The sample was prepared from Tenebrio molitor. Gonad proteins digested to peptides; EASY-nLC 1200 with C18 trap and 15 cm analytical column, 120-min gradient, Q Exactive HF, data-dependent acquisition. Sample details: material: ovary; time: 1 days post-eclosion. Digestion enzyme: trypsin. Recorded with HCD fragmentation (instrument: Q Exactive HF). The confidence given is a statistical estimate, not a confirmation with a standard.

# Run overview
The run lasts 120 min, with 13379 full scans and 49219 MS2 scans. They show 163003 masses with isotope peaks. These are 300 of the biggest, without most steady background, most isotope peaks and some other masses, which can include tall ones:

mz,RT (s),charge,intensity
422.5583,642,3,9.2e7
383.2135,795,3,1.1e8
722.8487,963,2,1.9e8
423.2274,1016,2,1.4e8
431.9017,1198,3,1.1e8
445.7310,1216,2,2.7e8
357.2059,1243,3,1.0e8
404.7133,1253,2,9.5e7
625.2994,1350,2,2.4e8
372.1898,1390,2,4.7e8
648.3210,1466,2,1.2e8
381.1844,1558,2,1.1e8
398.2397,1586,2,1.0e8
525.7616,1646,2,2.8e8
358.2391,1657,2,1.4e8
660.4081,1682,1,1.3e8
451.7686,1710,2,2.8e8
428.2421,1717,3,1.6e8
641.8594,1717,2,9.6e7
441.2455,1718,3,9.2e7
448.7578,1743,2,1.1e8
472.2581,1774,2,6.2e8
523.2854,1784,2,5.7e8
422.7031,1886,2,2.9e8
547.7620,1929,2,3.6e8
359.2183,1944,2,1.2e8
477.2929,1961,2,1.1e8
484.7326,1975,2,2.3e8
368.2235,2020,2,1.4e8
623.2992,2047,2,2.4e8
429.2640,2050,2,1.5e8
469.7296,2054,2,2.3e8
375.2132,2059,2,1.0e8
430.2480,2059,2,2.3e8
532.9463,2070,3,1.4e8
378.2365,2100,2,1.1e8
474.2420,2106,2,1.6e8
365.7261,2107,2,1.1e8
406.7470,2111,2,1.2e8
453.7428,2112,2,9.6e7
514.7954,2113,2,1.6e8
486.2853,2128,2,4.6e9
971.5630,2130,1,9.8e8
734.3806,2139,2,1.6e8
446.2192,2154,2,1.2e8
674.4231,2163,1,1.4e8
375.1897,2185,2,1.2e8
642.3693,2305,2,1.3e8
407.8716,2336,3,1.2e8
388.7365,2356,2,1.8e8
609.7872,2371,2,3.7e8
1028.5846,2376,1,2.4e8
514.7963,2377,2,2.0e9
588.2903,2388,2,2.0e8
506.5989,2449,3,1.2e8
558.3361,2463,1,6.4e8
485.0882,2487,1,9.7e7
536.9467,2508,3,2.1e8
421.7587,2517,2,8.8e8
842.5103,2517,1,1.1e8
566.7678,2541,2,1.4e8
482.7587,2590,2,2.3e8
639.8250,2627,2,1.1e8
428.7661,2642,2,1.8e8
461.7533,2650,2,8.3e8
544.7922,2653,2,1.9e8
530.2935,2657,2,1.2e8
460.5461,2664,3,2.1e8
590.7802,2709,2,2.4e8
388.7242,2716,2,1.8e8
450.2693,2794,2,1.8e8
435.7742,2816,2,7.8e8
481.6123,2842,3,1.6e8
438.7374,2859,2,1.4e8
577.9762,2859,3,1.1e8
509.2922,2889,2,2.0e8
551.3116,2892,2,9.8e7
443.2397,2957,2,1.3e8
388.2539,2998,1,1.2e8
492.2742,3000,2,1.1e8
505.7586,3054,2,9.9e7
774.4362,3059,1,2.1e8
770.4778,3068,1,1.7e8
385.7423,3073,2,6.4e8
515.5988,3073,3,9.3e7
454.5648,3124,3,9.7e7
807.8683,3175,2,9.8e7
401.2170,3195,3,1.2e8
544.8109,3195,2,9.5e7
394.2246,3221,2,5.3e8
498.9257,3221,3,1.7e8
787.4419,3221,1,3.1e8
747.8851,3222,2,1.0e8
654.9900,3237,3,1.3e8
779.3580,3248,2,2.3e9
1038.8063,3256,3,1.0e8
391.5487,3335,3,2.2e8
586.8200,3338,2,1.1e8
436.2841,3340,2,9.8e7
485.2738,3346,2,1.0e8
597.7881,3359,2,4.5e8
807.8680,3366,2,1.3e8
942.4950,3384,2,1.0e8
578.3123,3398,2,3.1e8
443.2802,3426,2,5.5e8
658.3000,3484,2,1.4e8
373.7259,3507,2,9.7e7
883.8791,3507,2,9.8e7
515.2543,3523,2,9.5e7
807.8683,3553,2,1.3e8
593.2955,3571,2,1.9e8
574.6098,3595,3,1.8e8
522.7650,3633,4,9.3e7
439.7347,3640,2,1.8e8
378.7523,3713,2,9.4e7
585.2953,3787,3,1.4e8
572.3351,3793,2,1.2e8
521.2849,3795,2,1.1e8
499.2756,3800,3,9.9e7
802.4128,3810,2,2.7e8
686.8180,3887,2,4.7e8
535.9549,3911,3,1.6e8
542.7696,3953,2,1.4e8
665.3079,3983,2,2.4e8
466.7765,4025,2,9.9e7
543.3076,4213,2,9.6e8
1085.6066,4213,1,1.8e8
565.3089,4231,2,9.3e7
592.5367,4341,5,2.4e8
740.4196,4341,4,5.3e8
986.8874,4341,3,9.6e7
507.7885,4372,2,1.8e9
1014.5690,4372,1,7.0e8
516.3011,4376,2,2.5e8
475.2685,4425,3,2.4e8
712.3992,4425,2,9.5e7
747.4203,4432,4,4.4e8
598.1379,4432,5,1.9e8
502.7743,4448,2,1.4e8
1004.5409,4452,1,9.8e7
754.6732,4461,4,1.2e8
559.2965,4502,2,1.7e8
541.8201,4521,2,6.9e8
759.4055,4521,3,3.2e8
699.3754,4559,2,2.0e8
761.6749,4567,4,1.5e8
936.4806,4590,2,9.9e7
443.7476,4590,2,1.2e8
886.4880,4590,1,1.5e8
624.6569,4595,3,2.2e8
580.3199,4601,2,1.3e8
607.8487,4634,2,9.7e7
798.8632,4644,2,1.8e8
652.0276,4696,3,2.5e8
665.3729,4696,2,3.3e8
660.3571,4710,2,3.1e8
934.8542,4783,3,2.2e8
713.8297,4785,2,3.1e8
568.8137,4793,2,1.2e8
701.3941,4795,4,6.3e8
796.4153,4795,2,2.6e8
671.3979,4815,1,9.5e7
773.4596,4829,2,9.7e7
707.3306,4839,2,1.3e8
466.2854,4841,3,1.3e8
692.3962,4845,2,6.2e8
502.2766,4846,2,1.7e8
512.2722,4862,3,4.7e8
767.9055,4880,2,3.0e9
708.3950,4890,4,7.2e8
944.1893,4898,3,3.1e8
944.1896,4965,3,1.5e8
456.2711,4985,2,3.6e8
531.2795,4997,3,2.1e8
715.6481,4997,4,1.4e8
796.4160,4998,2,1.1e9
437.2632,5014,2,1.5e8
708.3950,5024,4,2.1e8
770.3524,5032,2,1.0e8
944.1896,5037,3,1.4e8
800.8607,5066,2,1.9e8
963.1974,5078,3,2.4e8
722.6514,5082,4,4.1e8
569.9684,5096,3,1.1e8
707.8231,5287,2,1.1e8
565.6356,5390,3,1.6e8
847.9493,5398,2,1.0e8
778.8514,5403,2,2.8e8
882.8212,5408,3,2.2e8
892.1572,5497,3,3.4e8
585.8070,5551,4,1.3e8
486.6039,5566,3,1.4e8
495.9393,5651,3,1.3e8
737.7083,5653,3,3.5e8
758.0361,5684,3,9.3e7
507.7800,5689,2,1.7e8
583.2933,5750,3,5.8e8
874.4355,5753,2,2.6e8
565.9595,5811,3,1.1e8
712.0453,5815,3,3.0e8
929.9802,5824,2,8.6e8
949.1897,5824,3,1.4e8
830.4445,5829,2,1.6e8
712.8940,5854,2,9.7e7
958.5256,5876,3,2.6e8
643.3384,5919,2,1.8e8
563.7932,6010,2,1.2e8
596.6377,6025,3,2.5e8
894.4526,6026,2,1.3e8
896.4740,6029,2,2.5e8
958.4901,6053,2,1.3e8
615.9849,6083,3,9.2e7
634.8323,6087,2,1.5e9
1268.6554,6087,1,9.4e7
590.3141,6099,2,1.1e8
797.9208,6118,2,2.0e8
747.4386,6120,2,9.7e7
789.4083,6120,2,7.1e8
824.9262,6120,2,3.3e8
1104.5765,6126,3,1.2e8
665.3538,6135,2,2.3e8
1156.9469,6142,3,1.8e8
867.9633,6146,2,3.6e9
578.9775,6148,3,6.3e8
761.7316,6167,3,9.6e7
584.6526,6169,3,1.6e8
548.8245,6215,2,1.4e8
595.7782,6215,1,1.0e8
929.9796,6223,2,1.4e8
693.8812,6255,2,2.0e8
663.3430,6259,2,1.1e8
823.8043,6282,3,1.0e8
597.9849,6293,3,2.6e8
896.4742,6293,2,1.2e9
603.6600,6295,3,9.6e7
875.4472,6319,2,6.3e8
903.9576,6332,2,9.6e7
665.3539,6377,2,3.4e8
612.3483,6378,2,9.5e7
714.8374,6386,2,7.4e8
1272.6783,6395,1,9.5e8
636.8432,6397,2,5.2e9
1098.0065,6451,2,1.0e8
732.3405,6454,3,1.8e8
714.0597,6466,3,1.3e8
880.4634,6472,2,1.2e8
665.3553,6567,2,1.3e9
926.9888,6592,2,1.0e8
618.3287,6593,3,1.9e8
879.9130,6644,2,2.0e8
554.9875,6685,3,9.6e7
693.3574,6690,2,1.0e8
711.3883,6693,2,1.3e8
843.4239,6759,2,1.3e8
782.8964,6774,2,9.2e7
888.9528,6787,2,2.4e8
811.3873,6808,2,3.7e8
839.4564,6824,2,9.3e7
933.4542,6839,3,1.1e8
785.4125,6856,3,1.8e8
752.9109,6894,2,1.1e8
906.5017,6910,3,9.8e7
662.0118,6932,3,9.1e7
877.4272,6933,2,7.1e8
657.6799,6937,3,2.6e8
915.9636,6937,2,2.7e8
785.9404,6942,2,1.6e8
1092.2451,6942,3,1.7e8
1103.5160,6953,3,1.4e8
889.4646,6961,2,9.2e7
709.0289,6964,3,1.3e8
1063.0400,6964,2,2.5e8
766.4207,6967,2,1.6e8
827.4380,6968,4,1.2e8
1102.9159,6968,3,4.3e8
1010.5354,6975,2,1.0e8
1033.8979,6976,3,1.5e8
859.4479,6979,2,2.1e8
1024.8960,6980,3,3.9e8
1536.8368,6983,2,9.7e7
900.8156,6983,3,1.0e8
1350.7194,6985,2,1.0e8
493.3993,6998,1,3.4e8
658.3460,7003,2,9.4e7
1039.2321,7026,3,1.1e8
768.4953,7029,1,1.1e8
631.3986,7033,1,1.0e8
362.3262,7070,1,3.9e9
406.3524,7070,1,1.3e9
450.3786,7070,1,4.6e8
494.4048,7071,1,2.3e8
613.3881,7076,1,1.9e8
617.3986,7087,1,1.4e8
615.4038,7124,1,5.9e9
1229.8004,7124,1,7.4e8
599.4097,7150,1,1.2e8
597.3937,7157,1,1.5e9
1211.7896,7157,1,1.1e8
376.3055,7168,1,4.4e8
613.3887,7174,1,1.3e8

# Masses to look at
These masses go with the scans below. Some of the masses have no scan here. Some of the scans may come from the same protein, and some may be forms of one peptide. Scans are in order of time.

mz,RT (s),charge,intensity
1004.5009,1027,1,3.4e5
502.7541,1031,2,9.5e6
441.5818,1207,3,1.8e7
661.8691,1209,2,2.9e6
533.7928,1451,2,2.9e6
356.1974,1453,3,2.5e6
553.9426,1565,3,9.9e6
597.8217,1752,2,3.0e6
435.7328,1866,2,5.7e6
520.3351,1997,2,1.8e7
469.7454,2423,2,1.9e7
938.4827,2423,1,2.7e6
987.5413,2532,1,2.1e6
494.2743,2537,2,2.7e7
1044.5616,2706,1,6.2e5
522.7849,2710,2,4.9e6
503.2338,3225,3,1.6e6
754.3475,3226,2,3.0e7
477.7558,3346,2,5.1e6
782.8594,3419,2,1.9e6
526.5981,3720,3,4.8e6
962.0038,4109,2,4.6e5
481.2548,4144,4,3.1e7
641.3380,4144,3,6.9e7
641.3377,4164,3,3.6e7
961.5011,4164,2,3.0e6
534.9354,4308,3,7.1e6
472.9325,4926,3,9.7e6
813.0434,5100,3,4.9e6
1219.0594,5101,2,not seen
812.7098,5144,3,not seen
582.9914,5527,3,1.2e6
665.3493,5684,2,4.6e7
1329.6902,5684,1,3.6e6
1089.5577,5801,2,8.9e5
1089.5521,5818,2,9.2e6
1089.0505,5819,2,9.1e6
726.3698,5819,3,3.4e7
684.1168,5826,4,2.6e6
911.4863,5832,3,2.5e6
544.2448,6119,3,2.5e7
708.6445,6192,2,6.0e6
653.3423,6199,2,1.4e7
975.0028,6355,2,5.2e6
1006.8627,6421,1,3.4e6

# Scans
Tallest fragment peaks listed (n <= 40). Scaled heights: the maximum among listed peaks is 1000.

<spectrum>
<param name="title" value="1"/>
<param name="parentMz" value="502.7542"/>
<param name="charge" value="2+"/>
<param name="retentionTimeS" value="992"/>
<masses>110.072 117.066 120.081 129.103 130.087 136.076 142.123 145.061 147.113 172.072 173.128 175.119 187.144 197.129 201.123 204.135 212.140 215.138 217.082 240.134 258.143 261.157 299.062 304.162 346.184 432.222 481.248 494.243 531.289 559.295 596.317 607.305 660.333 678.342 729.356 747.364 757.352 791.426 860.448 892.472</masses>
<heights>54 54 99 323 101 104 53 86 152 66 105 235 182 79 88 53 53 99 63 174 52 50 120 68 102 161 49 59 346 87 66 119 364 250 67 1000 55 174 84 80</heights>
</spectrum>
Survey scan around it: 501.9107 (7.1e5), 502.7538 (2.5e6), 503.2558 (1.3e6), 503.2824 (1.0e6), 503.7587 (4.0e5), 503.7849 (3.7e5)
Peaks accounted for:
ion	m/z
a2	117.066
b2	145.061
SL-CO internal	173.128
y1	175.119
SL internal	201.123
SE internal	217.082
b3-H2O	240.134
b3	258.143
y2	304.162
y3	432.222
precursor-NH3++	494.243
y4	531.289
y5	660.333
y6-H2O	729.356
y6	747.364
y7	860.448
Putative IDs:
1. GSLSEVQER	99%

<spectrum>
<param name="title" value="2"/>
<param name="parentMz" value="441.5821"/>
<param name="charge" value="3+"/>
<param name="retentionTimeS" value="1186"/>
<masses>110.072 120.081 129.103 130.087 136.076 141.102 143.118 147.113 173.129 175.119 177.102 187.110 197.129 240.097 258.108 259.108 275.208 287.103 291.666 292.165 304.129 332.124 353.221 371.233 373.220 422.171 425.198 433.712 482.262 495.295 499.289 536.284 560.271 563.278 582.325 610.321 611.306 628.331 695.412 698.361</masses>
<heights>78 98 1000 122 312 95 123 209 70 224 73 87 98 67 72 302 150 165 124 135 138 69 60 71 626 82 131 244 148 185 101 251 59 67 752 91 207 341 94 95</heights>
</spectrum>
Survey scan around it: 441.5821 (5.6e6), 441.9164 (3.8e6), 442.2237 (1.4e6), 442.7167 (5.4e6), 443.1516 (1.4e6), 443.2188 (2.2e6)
Peaks accounted for:
ion	m/z
y1-H2O	129.103
y1-NH3	130.087
immonium Y	136.076
y1	147.113
EQ-H2O internal	240.097
EQ internal	258.108
y2	275.208
y5++	291.666
YK internal	292.165
b3-H2O	353.221
b3	371.233
b4-NH3	482.262
y4	495.295
b4	499.289
y5	582.325
b5-H2O	610.321
b5-NH3	611.306
b5	628.331
y6	695.412
Putative IDs:
1. KLEQEISGYKK	99%

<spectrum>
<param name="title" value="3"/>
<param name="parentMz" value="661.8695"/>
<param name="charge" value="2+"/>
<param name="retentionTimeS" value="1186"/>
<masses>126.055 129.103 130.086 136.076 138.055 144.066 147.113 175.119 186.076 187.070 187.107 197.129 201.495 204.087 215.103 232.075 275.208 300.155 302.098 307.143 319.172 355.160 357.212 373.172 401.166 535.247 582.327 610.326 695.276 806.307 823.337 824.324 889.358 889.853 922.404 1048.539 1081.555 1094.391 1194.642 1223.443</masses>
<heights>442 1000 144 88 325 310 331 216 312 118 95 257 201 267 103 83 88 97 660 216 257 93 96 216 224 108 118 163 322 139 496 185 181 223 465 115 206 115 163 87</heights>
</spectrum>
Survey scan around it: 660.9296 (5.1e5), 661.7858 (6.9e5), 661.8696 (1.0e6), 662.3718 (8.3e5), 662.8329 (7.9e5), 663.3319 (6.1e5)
Same neutral mass as scan 2, in a different charge state and at about the same time. The peaks in common include scan 2's y1, y2 and y5.
Peaks accounted for:
ion	m/z
y1-H2O	129.103
y1-NH3	130.086
immonium Y	136.076
y1	147.113
y2	275.208
y5	582.327
b5-H2O	610.326
b9	1048.539
y9	1081.555
y10	1194.642
Putative IDs:
1. KLEQEISGYKK	99%

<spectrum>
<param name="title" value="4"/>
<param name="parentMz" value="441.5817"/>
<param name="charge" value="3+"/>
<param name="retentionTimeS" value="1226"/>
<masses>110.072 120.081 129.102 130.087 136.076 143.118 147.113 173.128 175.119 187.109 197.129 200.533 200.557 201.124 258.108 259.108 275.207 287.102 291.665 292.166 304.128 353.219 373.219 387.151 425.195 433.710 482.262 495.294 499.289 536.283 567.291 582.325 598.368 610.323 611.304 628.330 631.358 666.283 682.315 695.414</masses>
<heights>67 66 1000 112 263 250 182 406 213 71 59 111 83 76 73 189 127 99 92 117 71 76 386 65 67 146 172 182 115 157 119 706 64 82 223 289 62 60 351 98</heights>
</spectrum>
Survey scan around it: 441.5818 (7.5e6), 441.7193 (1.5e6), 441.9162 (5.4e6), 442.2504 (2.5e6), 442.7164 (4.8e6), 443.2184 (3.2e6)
Same neutral mass as scan 3, at another charge. Recurring here: scan 3's y1, y2 and y5.
Peaks accounted for:
ion	m/z
y1-H2O	129.102
y1-NH3	130.087
immonium Y	136.076
y1	147.113
y2	275.207
y5++	291.665
b3-H2O	353.219
EQE internal	387.151
b4-NH3	482.262
y4	495.294
b4	499.289
y5	582.325
b5-H2O	610.323
b5-NH3	611.304
b5	628.330
y6	695.414
Putative IDs:
1. KLEQEISGYKK	99%

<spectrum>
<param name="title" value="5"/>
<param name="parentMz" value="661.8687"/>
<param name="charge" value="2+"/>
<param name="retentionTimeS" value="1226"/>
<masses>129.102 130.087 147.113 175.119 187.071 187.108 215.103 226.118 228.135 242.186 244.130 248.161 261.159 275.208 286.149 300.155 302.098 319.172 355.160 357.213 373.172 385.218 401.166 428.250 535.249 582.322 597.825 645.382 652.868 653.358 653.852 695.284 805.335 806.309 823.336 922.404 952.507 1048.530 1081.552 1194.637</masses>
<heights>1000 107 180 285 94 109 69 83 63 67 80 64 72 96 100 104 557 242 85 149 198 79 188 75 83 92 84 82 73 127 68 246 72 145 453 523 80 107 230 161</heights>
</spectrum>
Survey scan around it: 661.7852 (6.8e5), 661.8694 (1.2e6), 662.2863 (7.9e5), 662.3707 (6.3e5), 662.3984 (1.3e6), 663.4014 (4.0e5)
Same neutral mass as scan 4, at another charge and at about the same time. Shared peaks include that scan's y1, y2 and y5.
Peaks accounted for:
ion	m/z
y1-H2O	129.102
y1-NH3	130.087
y1	147.113
b2	242.186
y2	275.208
y5	582.322
y10++	597.825
precursor-H2O++	652.868
precursor-NH3++	653.358
y8	952.507
b9	1048.530
y9	1081.552
y10	1194.637
Putative IDs:
1. KLEQEISGYKK	99%

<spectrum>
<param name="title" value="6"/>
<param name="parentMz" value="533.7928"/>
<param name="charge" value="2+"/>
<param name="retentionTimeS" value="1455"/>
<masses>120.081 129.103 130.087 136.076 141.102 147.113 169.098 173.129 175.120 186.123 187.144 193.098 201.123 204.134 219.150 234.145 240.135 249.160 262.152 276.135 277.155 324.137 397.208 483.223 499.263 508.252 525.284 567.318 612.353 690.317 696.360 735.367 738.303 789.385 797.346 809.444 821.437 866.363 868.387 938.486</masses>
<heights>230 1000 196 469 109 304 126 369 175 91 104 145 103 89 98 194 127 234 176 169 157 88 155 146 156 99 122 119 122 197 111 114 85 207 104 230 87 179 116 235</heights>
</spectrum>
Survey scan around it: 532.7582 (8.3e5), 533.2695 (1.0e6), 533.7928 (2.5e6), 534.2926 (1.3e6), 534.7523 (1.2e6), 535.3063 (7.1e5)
Peaks accounted for:
ion	m/z
y1-H2O	129.103
y1-NH3	130.087
immonium Y	136.076
y1	147.113
y2	234.145
b2-H2O	240.135
y3	397.208
precursor-NH3++	525.284
y5	567.318
y6	696.360
y7	809.444
y8	938.486
Putative IDs:
1. KELEGLYSK	99%

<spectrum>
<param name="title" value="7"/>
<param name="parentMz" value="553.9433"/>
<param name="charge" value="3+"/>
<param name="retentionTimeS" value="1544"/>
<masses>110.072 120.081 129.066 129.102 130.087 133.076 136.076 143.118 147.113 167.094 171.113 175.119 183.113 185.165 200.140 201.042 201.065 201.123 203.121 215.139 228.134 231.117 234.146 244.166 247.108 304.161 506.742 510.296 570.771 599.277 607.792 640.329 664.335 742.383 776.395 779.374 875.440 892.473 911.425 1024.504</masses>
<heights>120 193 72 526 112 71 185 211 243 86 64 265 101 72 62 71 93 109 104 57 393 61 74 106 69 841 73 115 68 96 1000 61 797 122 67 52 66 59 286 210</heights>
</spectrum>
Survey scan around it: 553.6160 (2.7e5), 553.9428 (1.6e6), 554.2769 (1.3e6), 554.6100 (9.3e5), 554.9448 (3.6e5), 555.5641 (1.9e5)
Peaks accounted for: none
Putative IDs: no confident match

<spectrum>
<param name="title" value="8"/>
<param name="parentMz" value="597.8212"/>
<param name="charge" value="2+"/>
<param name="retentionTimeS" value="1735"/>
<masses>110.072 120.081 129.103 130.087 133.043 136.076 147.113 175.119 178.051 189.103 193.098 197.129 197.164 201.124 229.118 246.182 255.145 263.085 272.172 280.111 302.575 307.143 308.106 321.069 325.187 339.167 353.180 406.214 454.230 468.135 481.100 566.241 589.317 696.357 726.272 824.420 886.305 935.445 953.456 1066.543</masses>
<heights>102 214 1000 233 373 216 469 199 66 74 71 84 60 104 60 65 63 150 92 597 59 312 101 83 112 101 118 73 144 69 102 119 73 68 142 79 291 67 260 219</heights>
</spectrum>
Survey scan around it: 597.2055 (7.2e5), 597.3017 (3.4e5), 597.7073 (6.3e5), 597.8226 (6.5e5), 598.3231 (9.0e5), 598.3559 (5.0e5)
Relative to scan 5, this peptide measures about 128.10 Da lighter. The peaks in common include scan 5's y1. Shifted by that mass: scan 5's y5 to 454.230 (y4 here), y8 to 824.420 (y7 here), y9 to 953.456 (y8 here), y10 to 1066.543 (y9 here).
Peaks accounted for:
ion	m/z
y1-H2O	129.103
y1-NH3	130.087
immonium Y	136.076
y1	147.113
b7-NH3++	406.214
y4	454.230
y6	696.357
y7	824.420
y8-H2O	935.445
y8	953.456
y9	1066.543
Putative IDs:
1. KLEQEISGYK	99%
Probable co-eluting peptide: C[Carbamidomethyl]FC[Carbamidomethyl]C[Carbamidomethyl]C[Carbamidomethyl]VC[Carbamidomethyl]K (2+, m/z 597.20): y2 307.143, b2 308.106, b3 468.135, y4 566.241, y5 726.272, y6 886.305

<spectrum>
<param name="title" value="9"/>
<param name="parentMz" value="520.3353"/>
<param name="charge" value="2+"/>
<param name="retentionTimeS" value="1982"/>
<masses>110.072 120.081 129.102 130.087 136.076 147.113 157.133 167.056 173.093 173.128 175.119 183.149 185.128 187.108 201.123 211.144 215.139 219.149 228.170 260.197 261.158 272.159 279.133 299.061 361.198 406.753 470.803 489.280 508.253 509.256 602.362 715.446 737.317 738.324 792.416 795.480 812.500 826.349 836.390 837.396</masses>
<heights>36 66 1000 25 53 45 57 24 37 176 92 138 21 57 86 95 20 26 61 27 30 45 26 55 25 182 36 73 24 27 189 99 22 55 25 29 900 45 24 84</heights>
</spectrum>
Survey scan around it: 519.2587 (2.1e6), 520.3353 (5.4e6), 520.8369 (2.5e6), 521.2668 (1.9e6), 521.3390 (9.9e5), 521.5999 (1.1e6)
Peaks accounted for:
ion	m/z
VT-CO internal	173.128
y1	175.119
VT internal	201.123
b2-NH3	211.144
b2	228.170
y7++	406.753
y8++	470.803
y4	489.280
y5	602.362
y6	715.446
y7-NH3	795.480
y7	812.500
Putative IDs:
1. VKPLLNVTR	99%

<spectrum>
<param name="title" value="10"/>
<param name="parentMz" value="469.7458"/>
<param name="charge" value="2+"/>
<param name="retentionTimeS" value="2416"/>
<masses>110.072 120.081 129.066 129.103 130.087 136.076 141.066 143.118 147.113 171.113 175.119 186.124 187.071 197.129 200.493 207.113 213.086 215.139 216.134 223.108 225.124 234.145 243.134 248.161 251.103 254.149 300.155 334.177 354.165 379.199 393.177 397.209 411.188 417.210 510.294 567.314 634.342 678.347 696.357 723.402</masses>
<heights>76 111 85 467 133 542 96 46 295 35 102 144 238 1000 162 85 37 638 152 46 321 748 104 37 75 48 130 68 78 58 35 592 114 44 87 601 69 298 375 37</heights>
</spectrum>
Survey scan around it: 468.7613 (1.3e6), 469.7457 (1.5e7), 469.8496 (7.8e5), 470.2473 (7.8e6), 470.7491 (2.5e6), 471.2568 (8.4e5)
Relative to scan 6, this peptide measures about 128.09 Da lighter. The peaks in common include scan 6's y1, y2, y3, y5 and y6.
Peaks accounted for:
ion	m/z
y1-H2O	129.103
y1-NH3	130.087
immonium Y	136.076
GL-CO internal	143.118
y1	147.113
GL internal	171.113
EG internal	187.071
a2	215.139
y2-H2O	216.134
YS-CO internal	223.108
b2-H2O	225.124
y2	234.145
b2	243.134
YS internal	251.103
LEG internal	300.155
GLY internal	334.177
b3-H2O	354.165
y3-H2O	379.199
y3	397.209
b4-H2O	411.188
y4	510.294
y5	567.314
y6-H2O	678.347
y6	696.357
Putative IDs:
1. ELEGLYSK	99%

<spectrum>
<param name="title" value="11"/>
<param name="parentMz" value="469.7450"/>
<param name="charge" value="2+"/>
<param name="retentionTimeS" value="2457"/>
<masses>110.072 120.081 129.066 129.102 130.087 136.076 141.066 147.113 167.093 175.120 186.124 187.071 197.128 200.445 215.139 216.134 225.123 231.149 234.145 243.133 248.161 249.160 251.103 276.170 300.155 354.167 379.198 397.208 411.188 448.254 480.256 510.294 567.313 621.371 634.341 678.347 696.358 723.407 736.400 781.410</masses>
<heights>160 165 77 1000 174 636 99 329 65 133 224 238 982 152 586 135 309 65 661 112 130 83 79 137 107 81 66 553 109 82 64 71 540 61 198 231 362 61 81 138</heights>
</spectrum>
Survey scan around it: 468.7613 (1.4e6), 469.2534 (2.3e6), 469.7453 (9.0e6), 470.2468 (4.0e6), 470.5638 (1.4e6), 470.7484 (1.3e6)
Same precursor as scan 10. The peaks in common include that scan's b2, y1, y2, y3, y4, y5 and y6.
Peaks accounted for:
ion	m/z
y1-H2O	129.102
y1-NH3	130.087
immonium Y	136.076
y1	147.113
EG internal	187.071
a2	215.139
y2-H2O	216.134
b2-H2O	225.123
y2	234.145
b2	243.133
YS internal	251.103
LEG internal	300.155
b3-H2O	354.167
y3-H2O	379.198
y3	397.208
b4-H2O	411.188
y4	510.294
y5	567.313
y6-H2O	678.347
y6	696.358
Putative IDs:
1. ELEGLYSK	99%

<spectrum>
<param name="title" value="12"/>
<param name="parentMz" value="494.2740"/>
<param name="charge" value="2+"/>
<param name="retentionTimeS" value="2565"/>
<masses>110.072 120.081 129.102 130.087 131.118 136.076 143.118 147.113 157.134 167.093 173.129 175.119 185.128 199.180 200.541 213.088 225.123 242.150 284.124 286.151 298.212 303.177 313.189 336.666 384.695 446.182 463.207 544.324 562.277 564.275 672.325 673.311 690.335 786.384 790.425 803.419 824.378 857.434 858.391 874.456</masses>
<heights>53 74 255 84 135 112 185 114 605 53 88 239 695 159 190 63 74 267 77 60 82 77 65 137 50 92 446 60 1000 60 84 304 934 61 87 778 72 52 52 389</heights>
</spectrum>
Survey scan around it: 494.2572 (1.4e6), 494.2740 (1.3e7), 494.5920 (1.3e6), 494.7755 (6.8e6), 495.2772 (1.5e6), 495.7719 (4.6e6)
Peaks accounted for:
ion	m/z
a2	157.134
y1	175.119
b2	185.128
LQ internal	242.150
y2-NH3	286.151
b3	298.212
y2	303.177
ALQ internal	313.189
y3-NH3	446.182
y3	463.207
y4	562.277
y5-NH3	673.311
y5	690.335
y6	803.419
y7-NH3	857.434
y7	874.456
Putative IDs:
1. LALQVC[Carbamidomethyl]QR	99%

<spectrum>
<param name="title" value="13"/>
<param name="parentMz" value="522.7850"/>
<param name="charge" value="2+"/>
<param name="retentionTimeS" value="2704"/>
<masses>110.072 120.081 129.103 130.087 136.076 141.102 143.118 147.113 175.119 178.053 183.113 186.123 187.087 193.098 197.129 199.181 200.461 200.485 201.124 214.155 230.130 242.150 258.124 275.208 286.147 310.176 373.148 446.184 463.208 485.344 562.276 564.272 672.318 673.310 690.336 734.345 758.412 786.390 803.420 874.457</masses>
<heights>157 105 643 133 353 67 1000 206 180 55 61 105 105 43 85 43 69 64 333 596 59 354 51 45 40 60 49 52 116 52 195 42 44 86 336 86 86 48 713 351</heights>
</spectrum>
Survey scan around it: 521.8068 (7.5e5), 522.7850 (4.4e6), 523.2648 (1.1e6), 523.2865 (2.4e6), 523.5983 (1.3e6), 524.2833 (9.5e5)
Relative to scan 12, this peptide measures about 57.02 Da heavier. Shared peaks include that scan's y1, y3, y4, y5, y6 and y7. Shifted by that mass: scan 12's b2 to 242.150.
Peaks accounted for:
ion	m/z
a1	143.118
y1	175.119
a2	214.155
b2	242.150
y3-NH3	446.184
y3	463.208
y4	562.276
y5-NH3	673.310
y5	690.336
y6-NH3	786.390
y6	803.420
y7	874.457
Putative IDs:
1. [Carbamidomethyl]-LALQVC[Carbamidomethyl]QR	85%

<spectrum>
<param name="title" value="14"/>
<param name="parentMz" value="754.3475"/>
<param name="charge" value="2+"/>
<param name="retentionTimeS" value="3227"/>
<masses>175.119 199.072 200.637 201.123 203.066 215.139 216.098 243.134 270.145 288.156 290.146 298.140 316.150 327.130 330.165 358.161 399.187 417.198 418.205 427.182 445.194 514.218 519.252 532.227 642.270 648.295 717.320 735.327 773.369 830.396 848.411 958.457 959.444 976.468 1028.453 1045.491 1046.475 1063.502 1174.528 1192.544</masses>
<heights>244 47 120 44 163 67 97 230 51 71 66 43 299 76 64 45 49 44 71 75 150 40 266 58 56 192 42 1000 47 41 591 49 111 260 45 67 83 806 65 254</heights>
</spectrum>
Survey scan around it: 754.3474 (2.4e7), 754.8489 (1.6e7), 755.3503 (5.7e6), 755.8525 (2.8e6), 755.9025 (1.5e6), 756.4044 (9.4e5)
Peaks accounted for:
ion	m/z
y1	175.119
LS internal	201.123
b2	203.066
LE-CO internal	215.139
SQ internal	216.098
LE internal	243.134
a3	288.156
y2	290.146
b3-H2O	298.140
b3	316.150
LES internal	330.165
DLE internal	358.161
a4	417.198
y3	418.205
b4-H2O	427.182
b4	445.194
b5-H2O	514.218
y4	519.252
b5	532.227
b6-H2O	642.270
y5	648.295
y6-H2O	717.320
y6	735.327
b7	773.369
y7-H2O	830.396
y7	848.411
y8-H2O	958.457
y8-NH3	959.444
y8	976.468
y9-H2O	1045.491
y9-NH3	1046.475
y9	1063.502
y10-H2O	1174.528
y10	1192.544
Putative IDs:
1. SDLESQLSETQDR	99%

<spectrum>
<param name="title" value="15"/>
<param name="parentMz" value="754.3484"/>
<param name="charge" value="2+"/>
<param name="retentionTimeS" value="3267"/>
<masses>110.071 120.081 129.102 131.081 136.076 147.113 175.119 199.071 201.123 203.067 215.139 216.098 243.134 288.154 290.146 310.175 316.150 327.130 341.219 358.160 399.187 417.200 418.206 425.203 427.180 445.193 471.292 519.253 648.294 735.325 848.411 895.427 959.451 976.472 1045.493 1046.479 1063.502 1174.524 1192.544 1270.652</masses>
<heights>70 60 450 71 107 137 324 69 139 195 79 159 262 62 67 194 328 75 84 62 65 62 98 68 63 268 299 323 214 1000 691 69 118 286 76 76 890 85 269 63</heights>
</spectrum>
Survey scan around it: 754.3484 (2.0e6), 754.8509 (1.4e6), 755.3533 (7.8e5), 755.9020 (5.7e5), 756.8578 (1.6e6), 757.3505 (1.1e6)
Same precursor as scan 14. Recurring here: scan 14's y3, y4, y5, y6, y7, y8, y9 and y10.
Peaks accounted for:
ion	m/z
y1	175.119
LS internal	201.123
b2	203.067
LE-CO internal	215.139
SQ internal	216.098
LE internal	243.134
a3	288.154
y2	290.146
b3	316.150
DLE internal	358.160
a4	417.200
y3	418.206
b4-H2O	427.180
b4	445.193
y4	519.253
y5	648.294
y6	735.325
y7	848.411
y8-NH3	959.451
y8	976.472
y9-H2O	1045.493
y9-NH3	1046.479
y9	1063.502
y10-H2O	1174.524
y10	1192.544
Putative IDs:
1. SDLESQLSETQDR	99%

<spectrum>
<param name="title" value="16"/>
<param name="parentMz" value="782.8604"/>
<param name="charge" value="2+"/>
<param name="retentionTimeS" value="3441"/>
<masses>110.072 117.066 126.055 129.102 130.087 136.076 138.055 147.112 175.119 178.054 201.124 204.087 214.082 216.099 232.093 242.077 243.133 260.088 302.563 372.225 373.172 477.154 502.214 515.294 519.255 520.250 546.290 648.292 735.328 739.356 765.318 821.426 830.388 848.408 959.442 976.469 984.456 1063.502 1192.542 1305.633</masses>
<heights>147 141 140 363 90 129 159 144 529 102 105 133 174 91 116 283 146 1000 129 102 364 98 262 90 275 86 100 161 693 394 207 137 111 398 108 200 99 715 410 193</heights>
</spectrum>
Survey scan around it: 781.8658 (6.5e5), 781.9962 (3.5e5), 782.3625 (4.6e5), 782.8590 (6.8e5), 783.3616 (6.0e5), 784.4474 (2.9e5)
Against scan 15, the neutral mass is about 57.02 Da heavier. Recurring here: scan 15's y1, y4, y5, y6, y7, y8, y9 and y10. Moved by the same mass: scan 15's b2 to 260.088, b3 to 373.172, b4 to 502.214.
Peaks accounted for:
ion	m/z
a1	117.066
y1	175.119
LS internal	201.124
SQ internal	216.099
a2	232.093
b2-H2O	242.077
LE internal	243.133
b2	260.088
b3	373.172
b4	502.214
y4	519.255
y5	648.292
y6	735.328
b7	830.388
y7	848.408
y8-NH3	959.442
y8	976.469
y9	1063.502
y10	1192.542
y11	1305.633
Putative IDs:
1. [Carbamidomethyl]-SDLESQLSETQDR	70%

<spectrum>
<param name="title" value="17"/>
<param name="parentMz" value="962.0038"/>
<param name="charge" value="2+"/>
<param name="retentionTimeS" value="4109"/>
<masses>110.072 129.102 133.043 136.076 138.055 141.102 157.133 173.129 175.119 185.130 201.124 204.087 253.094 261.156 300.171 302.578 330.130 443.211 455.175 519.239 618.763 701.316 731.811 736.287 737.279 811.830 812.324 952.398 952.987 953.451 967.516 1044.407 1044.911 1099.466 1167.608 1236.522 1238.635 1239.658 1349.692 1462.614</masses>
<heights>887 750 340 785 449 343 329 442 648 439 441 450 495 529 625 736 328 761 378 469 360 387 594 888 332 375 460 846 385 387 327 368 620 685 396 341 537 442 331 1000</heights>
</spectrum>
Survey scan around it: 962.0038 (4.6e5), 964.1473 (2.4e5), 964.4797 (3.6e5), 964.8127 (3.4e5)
Peaks accounted for:
ion	m/z
immonium H	110.072
y1-H2O	129.102
a2	157.133
b2	185.130
y2	261.156
AEE internal	330.130
b4	443.211
precursor-NH3++	952.987
y8	967.516
y10	1167.608
y11	1238.635
y12-NH3	1349.692
Putative IDs:
1. IAEELQAAEDKVNHLNK with an M+1 precursor	90%

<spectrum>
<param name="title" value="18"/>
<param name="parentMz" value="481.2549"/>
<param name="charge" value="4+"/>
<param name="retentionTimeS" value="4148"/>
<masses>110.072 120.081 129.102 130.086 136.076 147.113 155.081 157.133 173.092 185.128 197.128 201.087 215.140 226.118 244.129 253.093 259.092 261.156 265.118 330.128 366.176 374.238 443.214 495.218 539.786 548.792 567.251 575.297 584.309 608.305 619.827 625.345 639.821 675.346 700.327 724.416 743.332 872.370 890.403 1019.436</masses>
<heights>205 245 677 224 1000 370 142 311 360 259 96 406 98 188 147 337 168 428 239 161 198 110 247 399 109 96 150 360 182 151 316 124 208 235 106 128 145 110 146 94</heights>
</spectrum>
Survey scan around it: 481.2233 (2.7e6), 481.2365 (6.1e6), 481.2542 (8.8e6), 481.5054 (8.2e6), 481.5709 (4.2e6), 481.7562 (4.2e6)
Peaks accounted for:
ion	m/z
immonium H	110.072
y1-H2O	129.102
y1-NH3	130.086
y1	147.113
a2	157.133
AE-CO internal	173.092
b2	185.128
AE internal	201.087
y2-NH3	244.129
EE internal	259.092
y2	261.156
AEE internal	330.128
y3	374.238
b4	443.214
y9-H2O++	539.786
y9++	548.792
y10++	584.309
y11++	619.827
y5	625.345
y12-NH3++	675.346
y6	724.416
Putative IDs:
1. IAEELQAAEDKVNHLNK	99%
Probable co-eluting peptide: DHIEIAENYHFYENK (4+, m/z 481.22): b2 253.093, b3 366.176, b4 495.218, b5 608.305, y5 700.327

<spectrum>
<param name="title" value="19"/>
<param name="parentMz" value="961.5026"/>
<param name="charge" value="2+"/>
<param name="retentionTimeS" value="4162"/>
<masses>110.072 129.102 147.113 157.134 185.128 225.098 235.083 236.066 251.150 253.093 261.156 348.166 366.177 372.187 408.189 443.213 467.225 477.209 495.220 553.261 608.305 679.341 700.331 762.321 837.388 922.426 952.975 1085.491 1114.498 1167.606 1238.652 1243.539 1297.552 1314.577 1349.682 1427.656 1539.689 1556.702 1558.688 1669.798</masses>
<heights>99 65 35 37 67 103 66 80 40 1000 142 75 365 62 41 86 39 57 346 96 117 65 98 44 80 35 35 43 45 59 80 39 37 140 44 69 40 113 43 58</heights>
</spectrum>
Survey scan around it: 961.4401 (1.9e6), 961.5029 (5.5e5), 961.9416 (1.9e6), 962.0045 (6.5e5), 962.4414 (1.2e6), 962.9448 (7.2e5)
The same neutral mass as scan 18, in a different charge state and at about the same time. Recurring here: that scan's b2, b4, y1 and y2.
Peaks accounted for:
ion	m/z
immonium H	110.072
y1-H2O	129.102
y1	147.113
a2	157.134
b2	185.128
y2	261.156
b4	443.213
y10	1167.606
y11	1238.652
y12-NH3	1349.682
Putative IDs:
1. IAEELQAAEDKVNHLNK	90%
Probable co-eluting peptide: DHIEIAENYHFYENK (2+, m/z 961.44): b2 253.093, b3 366.177, b4 495.220, y4 553.261, b5 608.305, b6 679.341, y5 700.331, y6 837.388, b8 922.426, b9 1085.491, y8 1114.498, y9 1243.539, y10 1314.577, y11 1427.656, y12 1556.702

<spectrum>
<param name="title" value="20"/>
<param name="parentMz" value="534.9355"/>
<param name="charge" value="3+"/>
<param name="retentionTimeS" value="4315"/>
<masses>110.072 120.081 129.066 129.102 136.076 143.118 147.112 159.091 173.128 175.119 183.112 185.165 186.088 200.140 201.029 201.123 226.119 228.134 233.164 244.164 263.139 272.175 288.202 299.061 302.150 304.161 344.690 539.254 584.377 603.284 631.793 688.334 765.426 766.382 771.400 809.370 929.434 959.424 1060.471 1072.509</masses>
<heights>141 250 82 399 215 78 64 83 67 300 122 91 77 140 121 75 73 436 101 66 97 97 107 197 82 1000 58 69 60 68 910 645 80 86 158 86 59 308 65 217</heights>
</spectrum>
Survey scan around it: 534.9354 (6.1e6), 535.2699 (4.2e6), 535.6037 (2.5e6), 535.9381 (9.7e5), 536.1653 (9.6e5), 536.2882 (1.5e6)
Peaks accounted for:
ion	m/z
b2	129.066
y1	175.119
GQ internal	186.088
a3	200.140
b3	228.134
y2	304.161
y5++	344.690
y8++	539.254
y9++	603.284
y10++	631.793
y11++	688.334
y13++	766.382
y7-NH3	929.434
y8-NH3	1060.471
Putative IDs:
1. AGVLGQMEELRDER	99%

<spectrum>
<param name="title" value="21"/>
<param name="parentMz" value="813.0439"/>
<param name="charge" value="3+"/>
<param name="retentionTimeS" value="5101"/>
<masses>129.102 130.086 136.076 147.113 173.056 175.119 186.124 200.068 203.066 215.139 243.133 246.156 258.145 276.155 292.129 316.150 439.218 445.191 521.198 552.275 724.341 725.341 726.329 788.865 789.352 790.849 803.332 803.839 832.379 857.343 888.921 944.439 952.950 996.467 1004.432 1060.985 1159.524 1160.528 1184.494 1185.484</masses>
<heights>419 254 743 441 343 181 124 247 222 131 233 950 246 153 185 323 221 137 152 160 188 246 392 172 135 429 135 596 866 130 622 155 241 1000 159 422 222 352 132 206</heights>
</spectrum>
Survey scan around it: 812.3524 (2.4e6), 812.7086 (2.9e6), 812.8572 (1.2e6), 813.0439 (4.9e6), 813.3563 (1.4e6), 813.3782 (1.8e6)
Peaks accounted for:
ion	m/z
y1	175.119
b2	203.066
LE-CO internal	215.139
LE internal	243.133
y2	246.156
b3	316.150
b4	445.191
y9++	552.275
y12++	724.341
y13++	788.865
y14++	832.379
y15++	888.921
y16-NH3++	944.439
y16++	952.950
y17++	996.467
y18++	1060.985
Putative IDs:
1. SDLESQLSETQDRLSQEEDAR with an M+1 precursor	99%

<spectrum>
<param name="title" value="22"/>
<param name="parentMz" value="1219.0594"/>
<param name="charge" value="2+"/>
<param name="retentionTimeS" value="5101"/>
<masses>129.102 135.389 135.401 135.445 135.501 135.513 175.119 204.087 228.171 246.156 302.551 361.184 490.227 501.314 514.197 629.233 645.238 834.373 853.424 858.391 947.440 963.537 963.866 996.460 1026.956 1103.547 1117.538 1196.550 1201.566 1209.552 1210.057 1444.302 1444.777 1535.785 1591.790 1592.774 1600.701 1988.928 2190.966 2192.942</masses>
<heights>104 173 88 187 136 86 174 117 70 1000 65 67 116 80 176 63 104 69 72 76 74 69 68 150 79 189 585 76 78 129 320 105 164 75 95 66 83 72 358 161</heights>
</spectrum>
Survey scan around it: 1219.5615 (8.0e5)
Peaks accounted for:
ion	m/z
y1	175.119
y2	246.156
y3	361.184
y4	490.227
y8	947.440
y17++	996.460
y9	1103.547
y19++	1117.538
precursor-H2O++	1209.552
precursor-NH3++	1210.057
b19	2190.966
Putative IDs:
1. SDLESQLSETQDRLSQEEDAR with an M+1 precursor	90%

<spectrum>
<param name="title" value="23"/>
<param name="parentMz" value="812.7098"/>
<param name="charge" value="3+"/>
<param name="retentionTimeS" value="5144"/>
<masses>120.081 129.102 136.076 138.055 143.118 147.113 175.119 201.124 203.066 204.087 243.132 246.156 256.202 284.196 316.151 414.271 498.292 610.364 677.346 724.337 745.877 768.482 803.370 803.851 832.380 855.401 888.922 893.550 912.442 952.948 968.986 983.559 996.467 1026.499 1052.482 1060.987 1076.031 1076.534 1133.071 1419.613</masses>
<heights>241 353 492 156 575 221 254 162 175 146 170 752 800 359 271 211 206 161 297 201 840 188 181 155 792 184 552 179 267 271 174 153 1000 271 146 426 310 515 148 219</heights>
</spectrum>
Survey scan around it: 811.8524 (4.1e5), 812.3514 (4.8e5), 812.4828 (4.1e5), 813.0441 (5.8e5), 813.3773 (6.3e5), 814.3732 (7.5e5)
Against scan 15, the neutral mass is about 928.43 Da heavier. The peaks in common include scan 15's b2, b3 and y1.
Peaks accounted for:
ion	m/z
y1	175.119
b2	203.066
y2	246.156
b3	316.151
y12++	724.337
y14++	832.380
y15++	888.922
y16++	952.948
y17++	996.467
y18-NH3++	1052.482
y18++	1060.987
Putative IDs:
1. SDLESQLSETQDRLSQEEDAR	90%

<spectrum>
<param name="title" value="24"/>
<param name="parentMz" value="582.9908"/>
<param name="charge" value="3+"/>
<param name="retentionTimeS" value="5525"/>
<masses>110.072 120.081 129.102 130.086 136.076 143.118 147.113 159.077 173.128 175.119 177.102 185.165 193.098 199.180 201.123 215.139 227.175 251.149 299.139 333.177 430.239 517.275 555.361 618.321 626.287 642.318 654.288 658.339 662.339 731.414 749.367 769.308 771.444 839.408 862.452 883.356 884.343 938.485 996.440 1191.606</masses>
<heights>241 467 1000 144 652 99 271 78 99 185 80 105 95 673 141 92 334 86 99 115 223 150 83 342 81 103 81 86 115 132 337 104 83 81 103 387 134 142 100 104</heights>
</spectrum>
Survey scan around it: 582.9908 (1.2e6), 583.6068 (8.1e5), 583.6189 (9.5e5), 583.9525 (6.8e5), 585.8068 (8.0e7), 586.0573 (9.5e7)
Peaks accounted for:
ion	m/z
y1-H2O	129.102
y1-NH3	130.086
y1	147.113
a2	199.180
b2	227.175
y3	333.177
y6	662.339
y7	749.367
y8	862.452
y11	1191.606
Putative IDs:
1. LLAEKTDLLSSLEGEK with an M+1 precursor	90%

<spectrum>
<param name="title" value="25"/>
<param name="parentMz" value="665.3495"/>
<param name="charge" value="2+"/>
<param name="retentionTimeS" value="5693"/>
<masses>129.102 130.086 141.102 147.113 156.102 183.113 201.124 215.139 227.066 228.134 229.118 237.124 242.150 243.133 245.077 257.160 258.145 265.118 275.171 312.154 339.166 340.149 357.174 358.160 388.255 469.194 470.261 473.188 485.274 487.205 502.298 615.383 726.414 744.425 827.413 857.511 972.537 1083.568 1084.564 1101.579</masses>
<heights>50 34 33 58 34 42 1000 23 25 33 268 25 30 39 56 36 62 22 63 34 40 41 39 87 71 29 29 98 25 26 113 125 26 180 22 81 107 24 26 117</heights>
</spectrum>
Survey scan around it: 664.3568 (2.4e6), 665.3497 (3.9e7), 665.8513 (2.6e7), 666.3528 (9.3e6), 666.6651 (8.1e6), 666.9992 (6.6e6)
Peaks accounted for:
ion	m/z
y1-H2O	129.102
y1-NH3	130.086
y1	147.113
a2	201.124
IE-CO internal	215.139
ED-H2O internal	227.066
LN internal	228.134
b2	229.118
LQ internal	242.150
IE internal	243.133
ED internal	245.077
y2-H2O	257.160
y2-NH3	258.145
y2	275.171
ELN-H2O internal	339.166
b3-H2O	340.149
ELN internal	357.174
b3	358.160
y3	388.255
IELN internal	470.261
b4	473.188
y4-NH3	485.274
EDIE internal	487.205
y4	502.298
y5	615.383
y6-H2O	726.414
y6	744.425
y7	857.511
y8	972.537
y9-H2O	1083.568
y9-H2O 13C	1084.564
y9	1101.579
Putative IDs:
1. DIEDIELNLQK	99%

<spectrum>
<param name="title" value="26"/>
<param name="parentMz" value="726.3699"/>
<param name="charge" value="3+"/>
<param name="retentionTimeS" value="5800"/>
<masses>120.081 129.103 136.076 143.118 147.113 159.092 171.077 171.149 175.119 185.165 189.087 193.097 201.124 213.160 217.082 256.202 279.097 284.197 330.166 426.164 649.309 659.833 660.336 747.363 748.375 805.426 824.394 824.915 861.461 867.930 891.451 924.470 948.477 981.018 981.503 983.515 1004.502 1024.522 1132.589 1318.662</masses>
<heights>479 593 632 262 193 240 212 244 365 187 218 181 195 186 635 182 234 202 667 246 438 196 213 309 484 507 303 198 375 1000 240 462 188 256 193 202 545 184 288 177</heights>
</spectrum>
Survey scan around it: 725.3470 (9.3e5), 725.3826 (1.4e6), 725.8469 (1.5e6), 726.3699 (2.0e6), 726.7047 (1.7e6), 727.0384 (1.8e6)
Relative to scan 1, this peptide measures about 1172.59 Da heavier. Recurring here: that scan's y1, y5 and y6.
Peaks accounted for:
ion	m/z
y1	175.119
a2	189.087
LS internal	201.124
b2	217.082
b3	330.166
y12++	659.833
y5	660.336
y6	747.363
y16++	867.930
y17++	924.470
y18++	981.018
y9	1004.502
y10	1132.589
y12	1318.662
Putative IDs:
1. TDLLSSLEGEKGSLSEVQER	90%

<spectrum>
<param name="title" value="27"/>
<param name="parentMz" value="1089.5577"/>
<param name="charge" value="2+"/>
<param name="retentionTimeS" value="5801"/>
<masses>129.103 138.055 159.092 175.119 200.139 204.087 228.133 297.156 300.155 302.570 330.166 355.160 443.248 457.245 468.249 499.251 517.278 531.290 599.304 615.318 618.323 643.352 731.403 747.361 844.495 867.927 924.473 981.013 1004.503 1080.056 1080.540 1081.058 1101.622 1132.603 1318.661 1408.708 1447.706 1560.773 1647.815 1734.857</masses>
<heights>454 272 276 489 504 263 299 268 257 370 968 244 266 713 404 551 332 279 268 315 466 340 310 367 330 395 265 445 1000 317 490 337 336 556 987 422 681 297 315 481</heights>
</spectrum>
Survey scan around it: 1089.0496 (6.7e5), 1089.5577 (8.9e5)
Peaks accounted for:
ion	m/z
y1	175.119
VQ-CO internal	200.139
VQ internal	228.133
LEG internal	300.155
b3	330.166
b4	443.248
y4	531.290
b6-H2O	599.304
y6	747.361
y16++	867.927
y17++	924.473
y18++	981.013
y9	1004.503
precursor-H2O++	1080.056
precursor-NH3++	1080.540
y10	1132.603
y12	1318.661
y13	1447.706
y14	1560.773
y15	1647.815
y16	1734.857
Putative IDs:
1. TDLLSSLEGEKGSLSEVQER with an M+1 precursor	90%

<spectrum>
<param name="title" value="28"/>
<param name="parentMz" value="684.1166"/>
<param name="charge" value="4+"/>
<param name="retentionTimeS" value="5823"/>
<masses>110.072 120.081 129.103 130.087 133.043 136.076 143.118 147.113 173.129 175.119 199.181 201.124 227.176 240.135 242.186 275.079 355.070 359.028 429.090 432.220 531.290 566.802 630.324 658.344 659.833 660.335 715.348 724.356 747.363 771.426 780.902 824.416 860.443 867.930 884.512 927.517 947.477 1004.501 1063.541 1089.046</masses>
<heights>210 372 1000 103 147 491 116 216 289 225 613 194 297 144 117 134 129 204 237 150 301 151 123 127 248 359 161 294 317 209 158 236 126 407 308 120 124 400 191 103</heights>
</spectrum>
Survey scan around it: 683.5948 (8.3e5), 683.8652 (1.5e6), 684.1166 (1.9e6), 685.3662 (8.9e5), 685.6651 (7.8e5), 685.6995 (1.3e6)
Peaks accounted for:
ion	m/z
LS-CO internal	173.129
y1	175.119
a2	199.181
LS internal	201.124
b2	227.176
y3	432.220
y4	531.290
y10++	566.802
y12++	659.833
y5	660.335
y13-H2O++	715.348
y13++	724.356
y6	747.363
b7	771.426
y14++	780.902
y15++	824.416
y7	860.443
y16++	867.930
b8	884.512
y8	947.477
y9	1004.501
y20++	1089.046
Putative IDs:
1. LLAEKTDLLSSLEGEKGSLSEVQER with an M+2 precursor	99%

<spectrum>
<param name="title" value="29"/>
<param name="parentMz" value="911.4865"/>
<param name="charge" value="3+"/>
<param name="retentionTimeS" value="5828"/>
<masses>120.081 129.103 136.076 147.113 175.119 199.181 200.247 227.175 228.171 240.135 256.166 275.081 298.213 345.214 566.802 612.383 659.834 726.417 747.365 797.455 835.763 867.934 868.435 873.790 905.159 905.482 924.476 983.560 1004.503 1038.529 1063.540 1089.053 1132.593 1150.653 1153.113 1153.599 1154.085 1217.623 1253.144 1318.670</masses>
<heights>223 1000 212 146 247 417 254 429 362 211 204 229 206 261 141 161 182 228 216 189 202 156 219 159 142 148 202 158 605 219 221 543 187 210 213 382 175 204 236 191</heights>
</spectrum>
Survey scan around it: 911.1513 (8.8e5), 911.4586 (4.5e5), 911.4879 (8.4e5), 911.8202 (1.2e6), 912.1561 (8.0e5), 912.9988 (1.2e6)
Peaks accounted for:
ion	m/z
y1	175.119
a2	199.181
b2	227.175
b3	298.213
y10++	566.802
y12++	659.834
y6	747.365
y23+++	835.763
y16++	867.934
y16++ 13C	868.435
precursor-H2O+++	905.159
precursor-NH3+++	905.482
y17++	924.476
y9	1004.503
y19++	1038.529
y20++	1089.053
y10	1132.593
y21++	1153.113
y22++	1217.623
y23++	1253.144
y12	1318.670
Putative IDs:
1. LLAEKTDLLSSLEGEKGSLSEVQER with an M+1 precursor	99%

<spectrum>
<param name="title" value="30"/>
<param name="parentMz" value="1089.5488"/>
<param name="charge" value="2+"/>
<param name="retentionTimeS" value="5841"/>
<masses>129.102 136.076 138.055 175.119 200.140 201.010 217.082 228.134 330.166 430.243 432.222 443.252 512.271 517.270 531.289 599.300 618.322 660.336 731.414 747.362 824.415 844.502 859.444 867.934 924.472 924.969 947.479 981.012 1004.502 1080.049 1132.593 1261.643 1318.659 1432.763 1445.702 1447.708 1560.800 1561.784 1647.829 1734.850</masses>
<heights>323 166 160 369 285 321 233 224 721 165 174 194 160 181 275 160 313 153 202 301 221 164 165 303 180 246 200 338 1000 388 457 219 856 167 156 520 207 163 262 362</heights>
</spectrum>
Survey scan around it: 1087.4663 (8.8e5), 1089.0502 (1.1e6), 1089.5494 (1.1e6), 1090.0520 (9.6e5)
Peaks accounted for:
ion	m/z
y1	175.119
VQ-CO internal	200.140
b2	217.082
VQ internal	228.134
b3	330.166
y3	432.222
b4	443.252
b5-H2O	512.271
y4	531.289
b6-H2O	599.300
y5	660.336
y6	747.362
y15++	824.415
b8	859.444
y16++	867.934
y17++	924.472
y17++ 13C	924.969
y8	947.479
y18++	981.012
y9	1004.502
precursor-H2O++	1080.049
y10	1132.593
y11	1261.643
y12	1318.659
y13	1447.708
y14	1560.800
y15	1647.829
y16	1734.850
Putative IDs:
1. TDLLSSLEGEKGSLSEVQER with an M+1 precursor	99%

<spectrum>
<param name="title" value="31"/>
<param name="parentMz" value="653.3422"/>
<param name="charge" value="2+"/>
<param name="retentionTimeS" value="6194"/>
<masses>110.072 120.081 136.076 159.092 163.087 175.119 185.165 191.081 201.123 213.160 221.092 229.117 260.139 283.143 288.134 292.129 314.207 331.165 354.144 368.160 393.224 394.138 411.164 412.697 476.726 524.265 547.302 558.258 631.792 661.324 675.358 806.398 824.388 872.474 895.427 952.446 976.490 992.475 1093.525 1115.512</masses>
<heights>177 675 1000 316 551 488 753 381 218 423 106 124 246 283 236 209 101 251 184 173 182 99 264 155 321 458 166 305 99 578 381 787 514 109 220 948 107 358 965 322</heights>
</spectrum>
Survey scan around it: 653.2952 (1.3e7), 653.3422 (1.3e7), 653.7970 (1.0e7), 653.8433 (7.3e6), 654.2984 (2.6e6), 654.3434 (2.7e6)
Peaks accounted for:
ion	m/z
immonium W	159.092
y1	175.119
a2	185.165
b2	213.160
b3	314.207
y4	547.302
y5	675.358
y6	806.398
y7	992.475
y8	1093.525
Putative IDs:
1. IVTWMQSWVR	99%

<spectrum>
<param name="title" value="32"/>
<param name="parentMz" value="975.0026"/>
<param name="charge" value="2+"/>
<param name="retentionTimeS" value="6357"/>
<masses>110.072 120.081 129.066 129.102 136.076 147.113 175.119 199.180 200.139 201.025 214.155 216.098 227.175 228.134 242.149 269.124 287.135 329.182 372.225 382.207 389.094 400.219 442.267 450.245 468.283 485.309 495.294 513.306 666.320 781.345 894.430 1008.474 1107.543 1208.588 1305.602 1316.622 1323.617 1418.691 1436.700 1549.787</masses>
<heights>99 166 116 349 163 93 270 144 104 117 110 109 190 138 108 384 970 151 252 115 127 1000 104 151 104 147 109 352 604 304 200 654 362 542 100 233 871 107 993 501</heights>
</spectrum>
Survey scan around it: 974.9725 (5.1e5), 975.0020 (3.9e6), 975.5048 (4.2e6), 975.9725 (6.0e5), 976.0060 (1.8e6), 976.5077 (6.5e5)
Peaks accounted for:
ion	m/z
immonium F	120.081
y1	175.119
II-CO internal	199.180
NL-CO internal	200.139
QI-CO internal	214.155
SQ internal	216.098
II internal	227.175
NL internal	228.134
QI internal	242.149
b3-H2O	269.124
b3	287.135
SQI internal	329.182
a4	372.225
b4-H2O	382.207
b4	400.219
SQII internal	442.267
y3	450.245
a5	485.309
b5-H2O	495.294
b5	513.306
y5	666.320
y6	781.345
y7	894.430
y8	1008.474
y9	1107.543
y10	1208.588
y11-H2O	1305.602
y11	1323.617
y12-H2O	1418.691
y12	1436.700
y13	1549.787
Putative IDs:
1. ASQIILDTVNLDSEQFR	99%

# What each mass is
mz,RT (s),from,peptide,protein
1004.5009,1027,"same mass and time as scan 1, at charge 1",GSLSEVQER,"Myosin heavy chain, muscle (A0A8J6HQ90)"
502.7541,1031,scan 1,GSLSEVQER,"Myosin heavy chain, muscle (A0A8J6HQ90)"
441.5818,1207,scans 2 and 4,KLEQEISGYKK,"Myosin heavy chain, muscle (A0A8J6HQ90)"
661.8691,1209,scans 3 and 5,KLEQEISGYKK,"Myosin heavy chain, muscle (A0A8J6HQ90)"
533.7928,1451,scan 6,KELEGLYSK,"Myosin heavy chain, muscle (A0A8J6HQ90)"
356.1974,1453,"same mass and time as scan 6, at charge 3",KELEGLYSK,"Myosin heavy chain, muscle (A0A8J6HQ90)"
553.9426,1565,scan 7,unlabelled,-
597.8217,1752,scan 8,KLEQEISGYK,"Myosin heavy chain, muscle (A0A8J6HQ90)"
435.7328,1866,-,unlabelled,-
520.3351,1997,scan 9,VKPLLNVTR,"Myosin heavy chain, muscle (A0A8J6HQ90)"
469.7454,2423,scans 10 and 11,ELEGLYSK,"Myosin heavy chain, muscle (A0A8J6HQ90)"
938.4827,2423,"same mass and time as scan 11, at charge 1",ELEGLYSK,"Myosin heavy chain, muscle (A0A8J6HQ90)"
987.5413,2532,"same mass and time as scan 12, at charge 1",LALQVC[Carbamidomethyl]QR,"Myosin heavy chain, muscle (A0A8J6HQ90)"
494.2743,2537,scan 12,LALQVC[Carbamidomethyl]QR,"Myosin heavy chain, muscle (A0A8J6HQ90)"
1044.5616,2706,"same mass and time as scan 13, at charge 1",[Carbamidomethyl]-LALQVC[Carbamidomethyl]QR,"Myosin heavy chain, muscle (A0A8J6HQ90)"
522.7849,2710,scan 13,[Carbamidomethyl]-LALQVC[Carbamidomethyl]QR,"Myosin heavy chain, muscle (A0A8J6HQ90)"
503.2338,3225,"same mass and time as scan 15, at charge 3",SDLESQLSETQDR,"Myosin heavy chain, muscle (A0A8J6HQ90)"
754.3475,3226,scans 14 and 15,SDLESQLSETQDR,"Myosin heavy chain, muscle (A0A8J6HQ90)"
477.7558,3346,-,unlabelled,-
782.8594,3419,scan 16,[Carbamidomethyl]-SDLESQLSETQDR (uncertain),"Myosin heavy chain, muscle (A0A8J6HQ90), if the peptide is right"
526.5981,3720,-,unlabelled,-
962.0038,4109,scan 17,IAEELQAAEDKVNHLNK with an M+1 precursor,"Myosin heavy chain, muscle (A0A8J6HQ90)"
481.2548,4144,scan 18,IAEELQAAEDKVNHLNK,"Myosin heavy chain, muscle (A0A8J6HQ90)"
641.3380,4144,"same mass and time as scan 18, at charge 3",IAEELQAAEDKVNHLNK,"Myosin heavy chain, muscle (A0A8J6HQ90)"
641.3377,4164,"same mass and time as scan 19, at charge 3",IAEELQAAEDKVNHLNK,"Myosin heavy chain, muscle (A0A8J6HQ90)"
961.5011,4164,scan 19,IAEELQAAEDKVNHLNK,"Myosin heavy chain, muscle (A0A8J6HQ90)"
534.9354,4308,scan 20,AGVLGQMEELRDER,"Myosin heavy chain, muscle (A0A8J6HQ90)"
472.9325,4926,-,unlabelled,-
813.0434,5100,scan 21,SDLESQLSETQDRLSQEEDAR with an M+1 precursor,"Myosin heavy chain, muscle (A0A8J6HQ90)"
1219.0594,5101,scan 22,SDLESQLSETQDRLSQEEDAR with an M+1 precursor,"Myosin heavy chain, muscle (A0A8J6HQ90)"
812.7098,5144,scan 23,SDLESQLSETQDRLSQEEDAR,"Myosin heavy chain, muscle (A0A8J6HQ90)"
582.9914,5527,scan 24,LLAEKTDLLSSLEGEK with an M+1 precursor,"Myosin heavy chain, muscle (A0A8J6HQ90)"
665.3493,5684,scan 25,DIEDIELNLQK,"Myosin heavy chain, muscle (A0A8J6HQ90)"
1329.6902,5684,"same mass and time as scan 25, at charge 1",DIEDIELNLQK,"Myosin heavy chain, muscle (A0A8J6HQ90)"
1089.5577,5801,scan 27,TDLLSSLEGEKGSLSEVQER with an M+1 precursor,"Myosin heavy chain, muscle (A0A8J6HQ90)"
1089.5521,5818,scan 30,TDLLSSLEGEKGSLSEVQER with an M+1 precursor,"Myosin heavy chain, muscle (A0A8J6HQ90)"
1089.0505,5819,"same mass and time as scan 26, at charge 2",TDLLSSLEGEKGSLSEVQER,"Myosin heavy chain, muscle (A0A8J6HQ90)"
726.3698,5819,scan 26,TDLLSSLEGEKGSLSEVQER,"Myosin heavy chain, muscle (A0A8J6HQ90)"
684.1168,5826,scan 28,LLAEKTDLLSSLEGEKGSLSEVQER with an M+2 precursor,"Myosin heavy chain, muscle (A0A8J6HQ90)"
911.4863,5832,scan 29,LLAEKTDLLSSLEGEKGSLSEVQER with an M+1 precursor,"Myosin heavy chain, muscle (A0A8J6HQ90)"
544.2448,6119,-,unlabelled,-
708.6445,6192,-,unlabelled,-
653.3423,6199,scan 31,IVTWMQSWVR,"Myosin heavy chain, muscle (A0A8J6HQ90)"
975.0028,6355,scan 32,ASQIILDTVNLDSEQFR,"Myosin heavy chain, muscle (A0A8J6HQ90)"
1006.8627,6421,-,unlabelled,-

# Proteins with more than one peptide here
- Scans 1, 2, 3, 4, 5, 6, 8, 9, 10, 11, 12, 13, 14, 15, 17, 18, 19, 20, 21, 22, 23, 24, 25, 26, 27, 28, 29, 30, 31 and 32: 17 peptides of Myosin heavy chain, muscle (GEV33_005107, A0A8J6HQ90). These scans cover residues 1143-1159, 1169-1182, 1186-1195, 1211-1218, 1238-1246, 1273-1306, 1315-1335, 1344-1365 and 1408-1424 of its 2370 residues. Scan 16 may belong here too.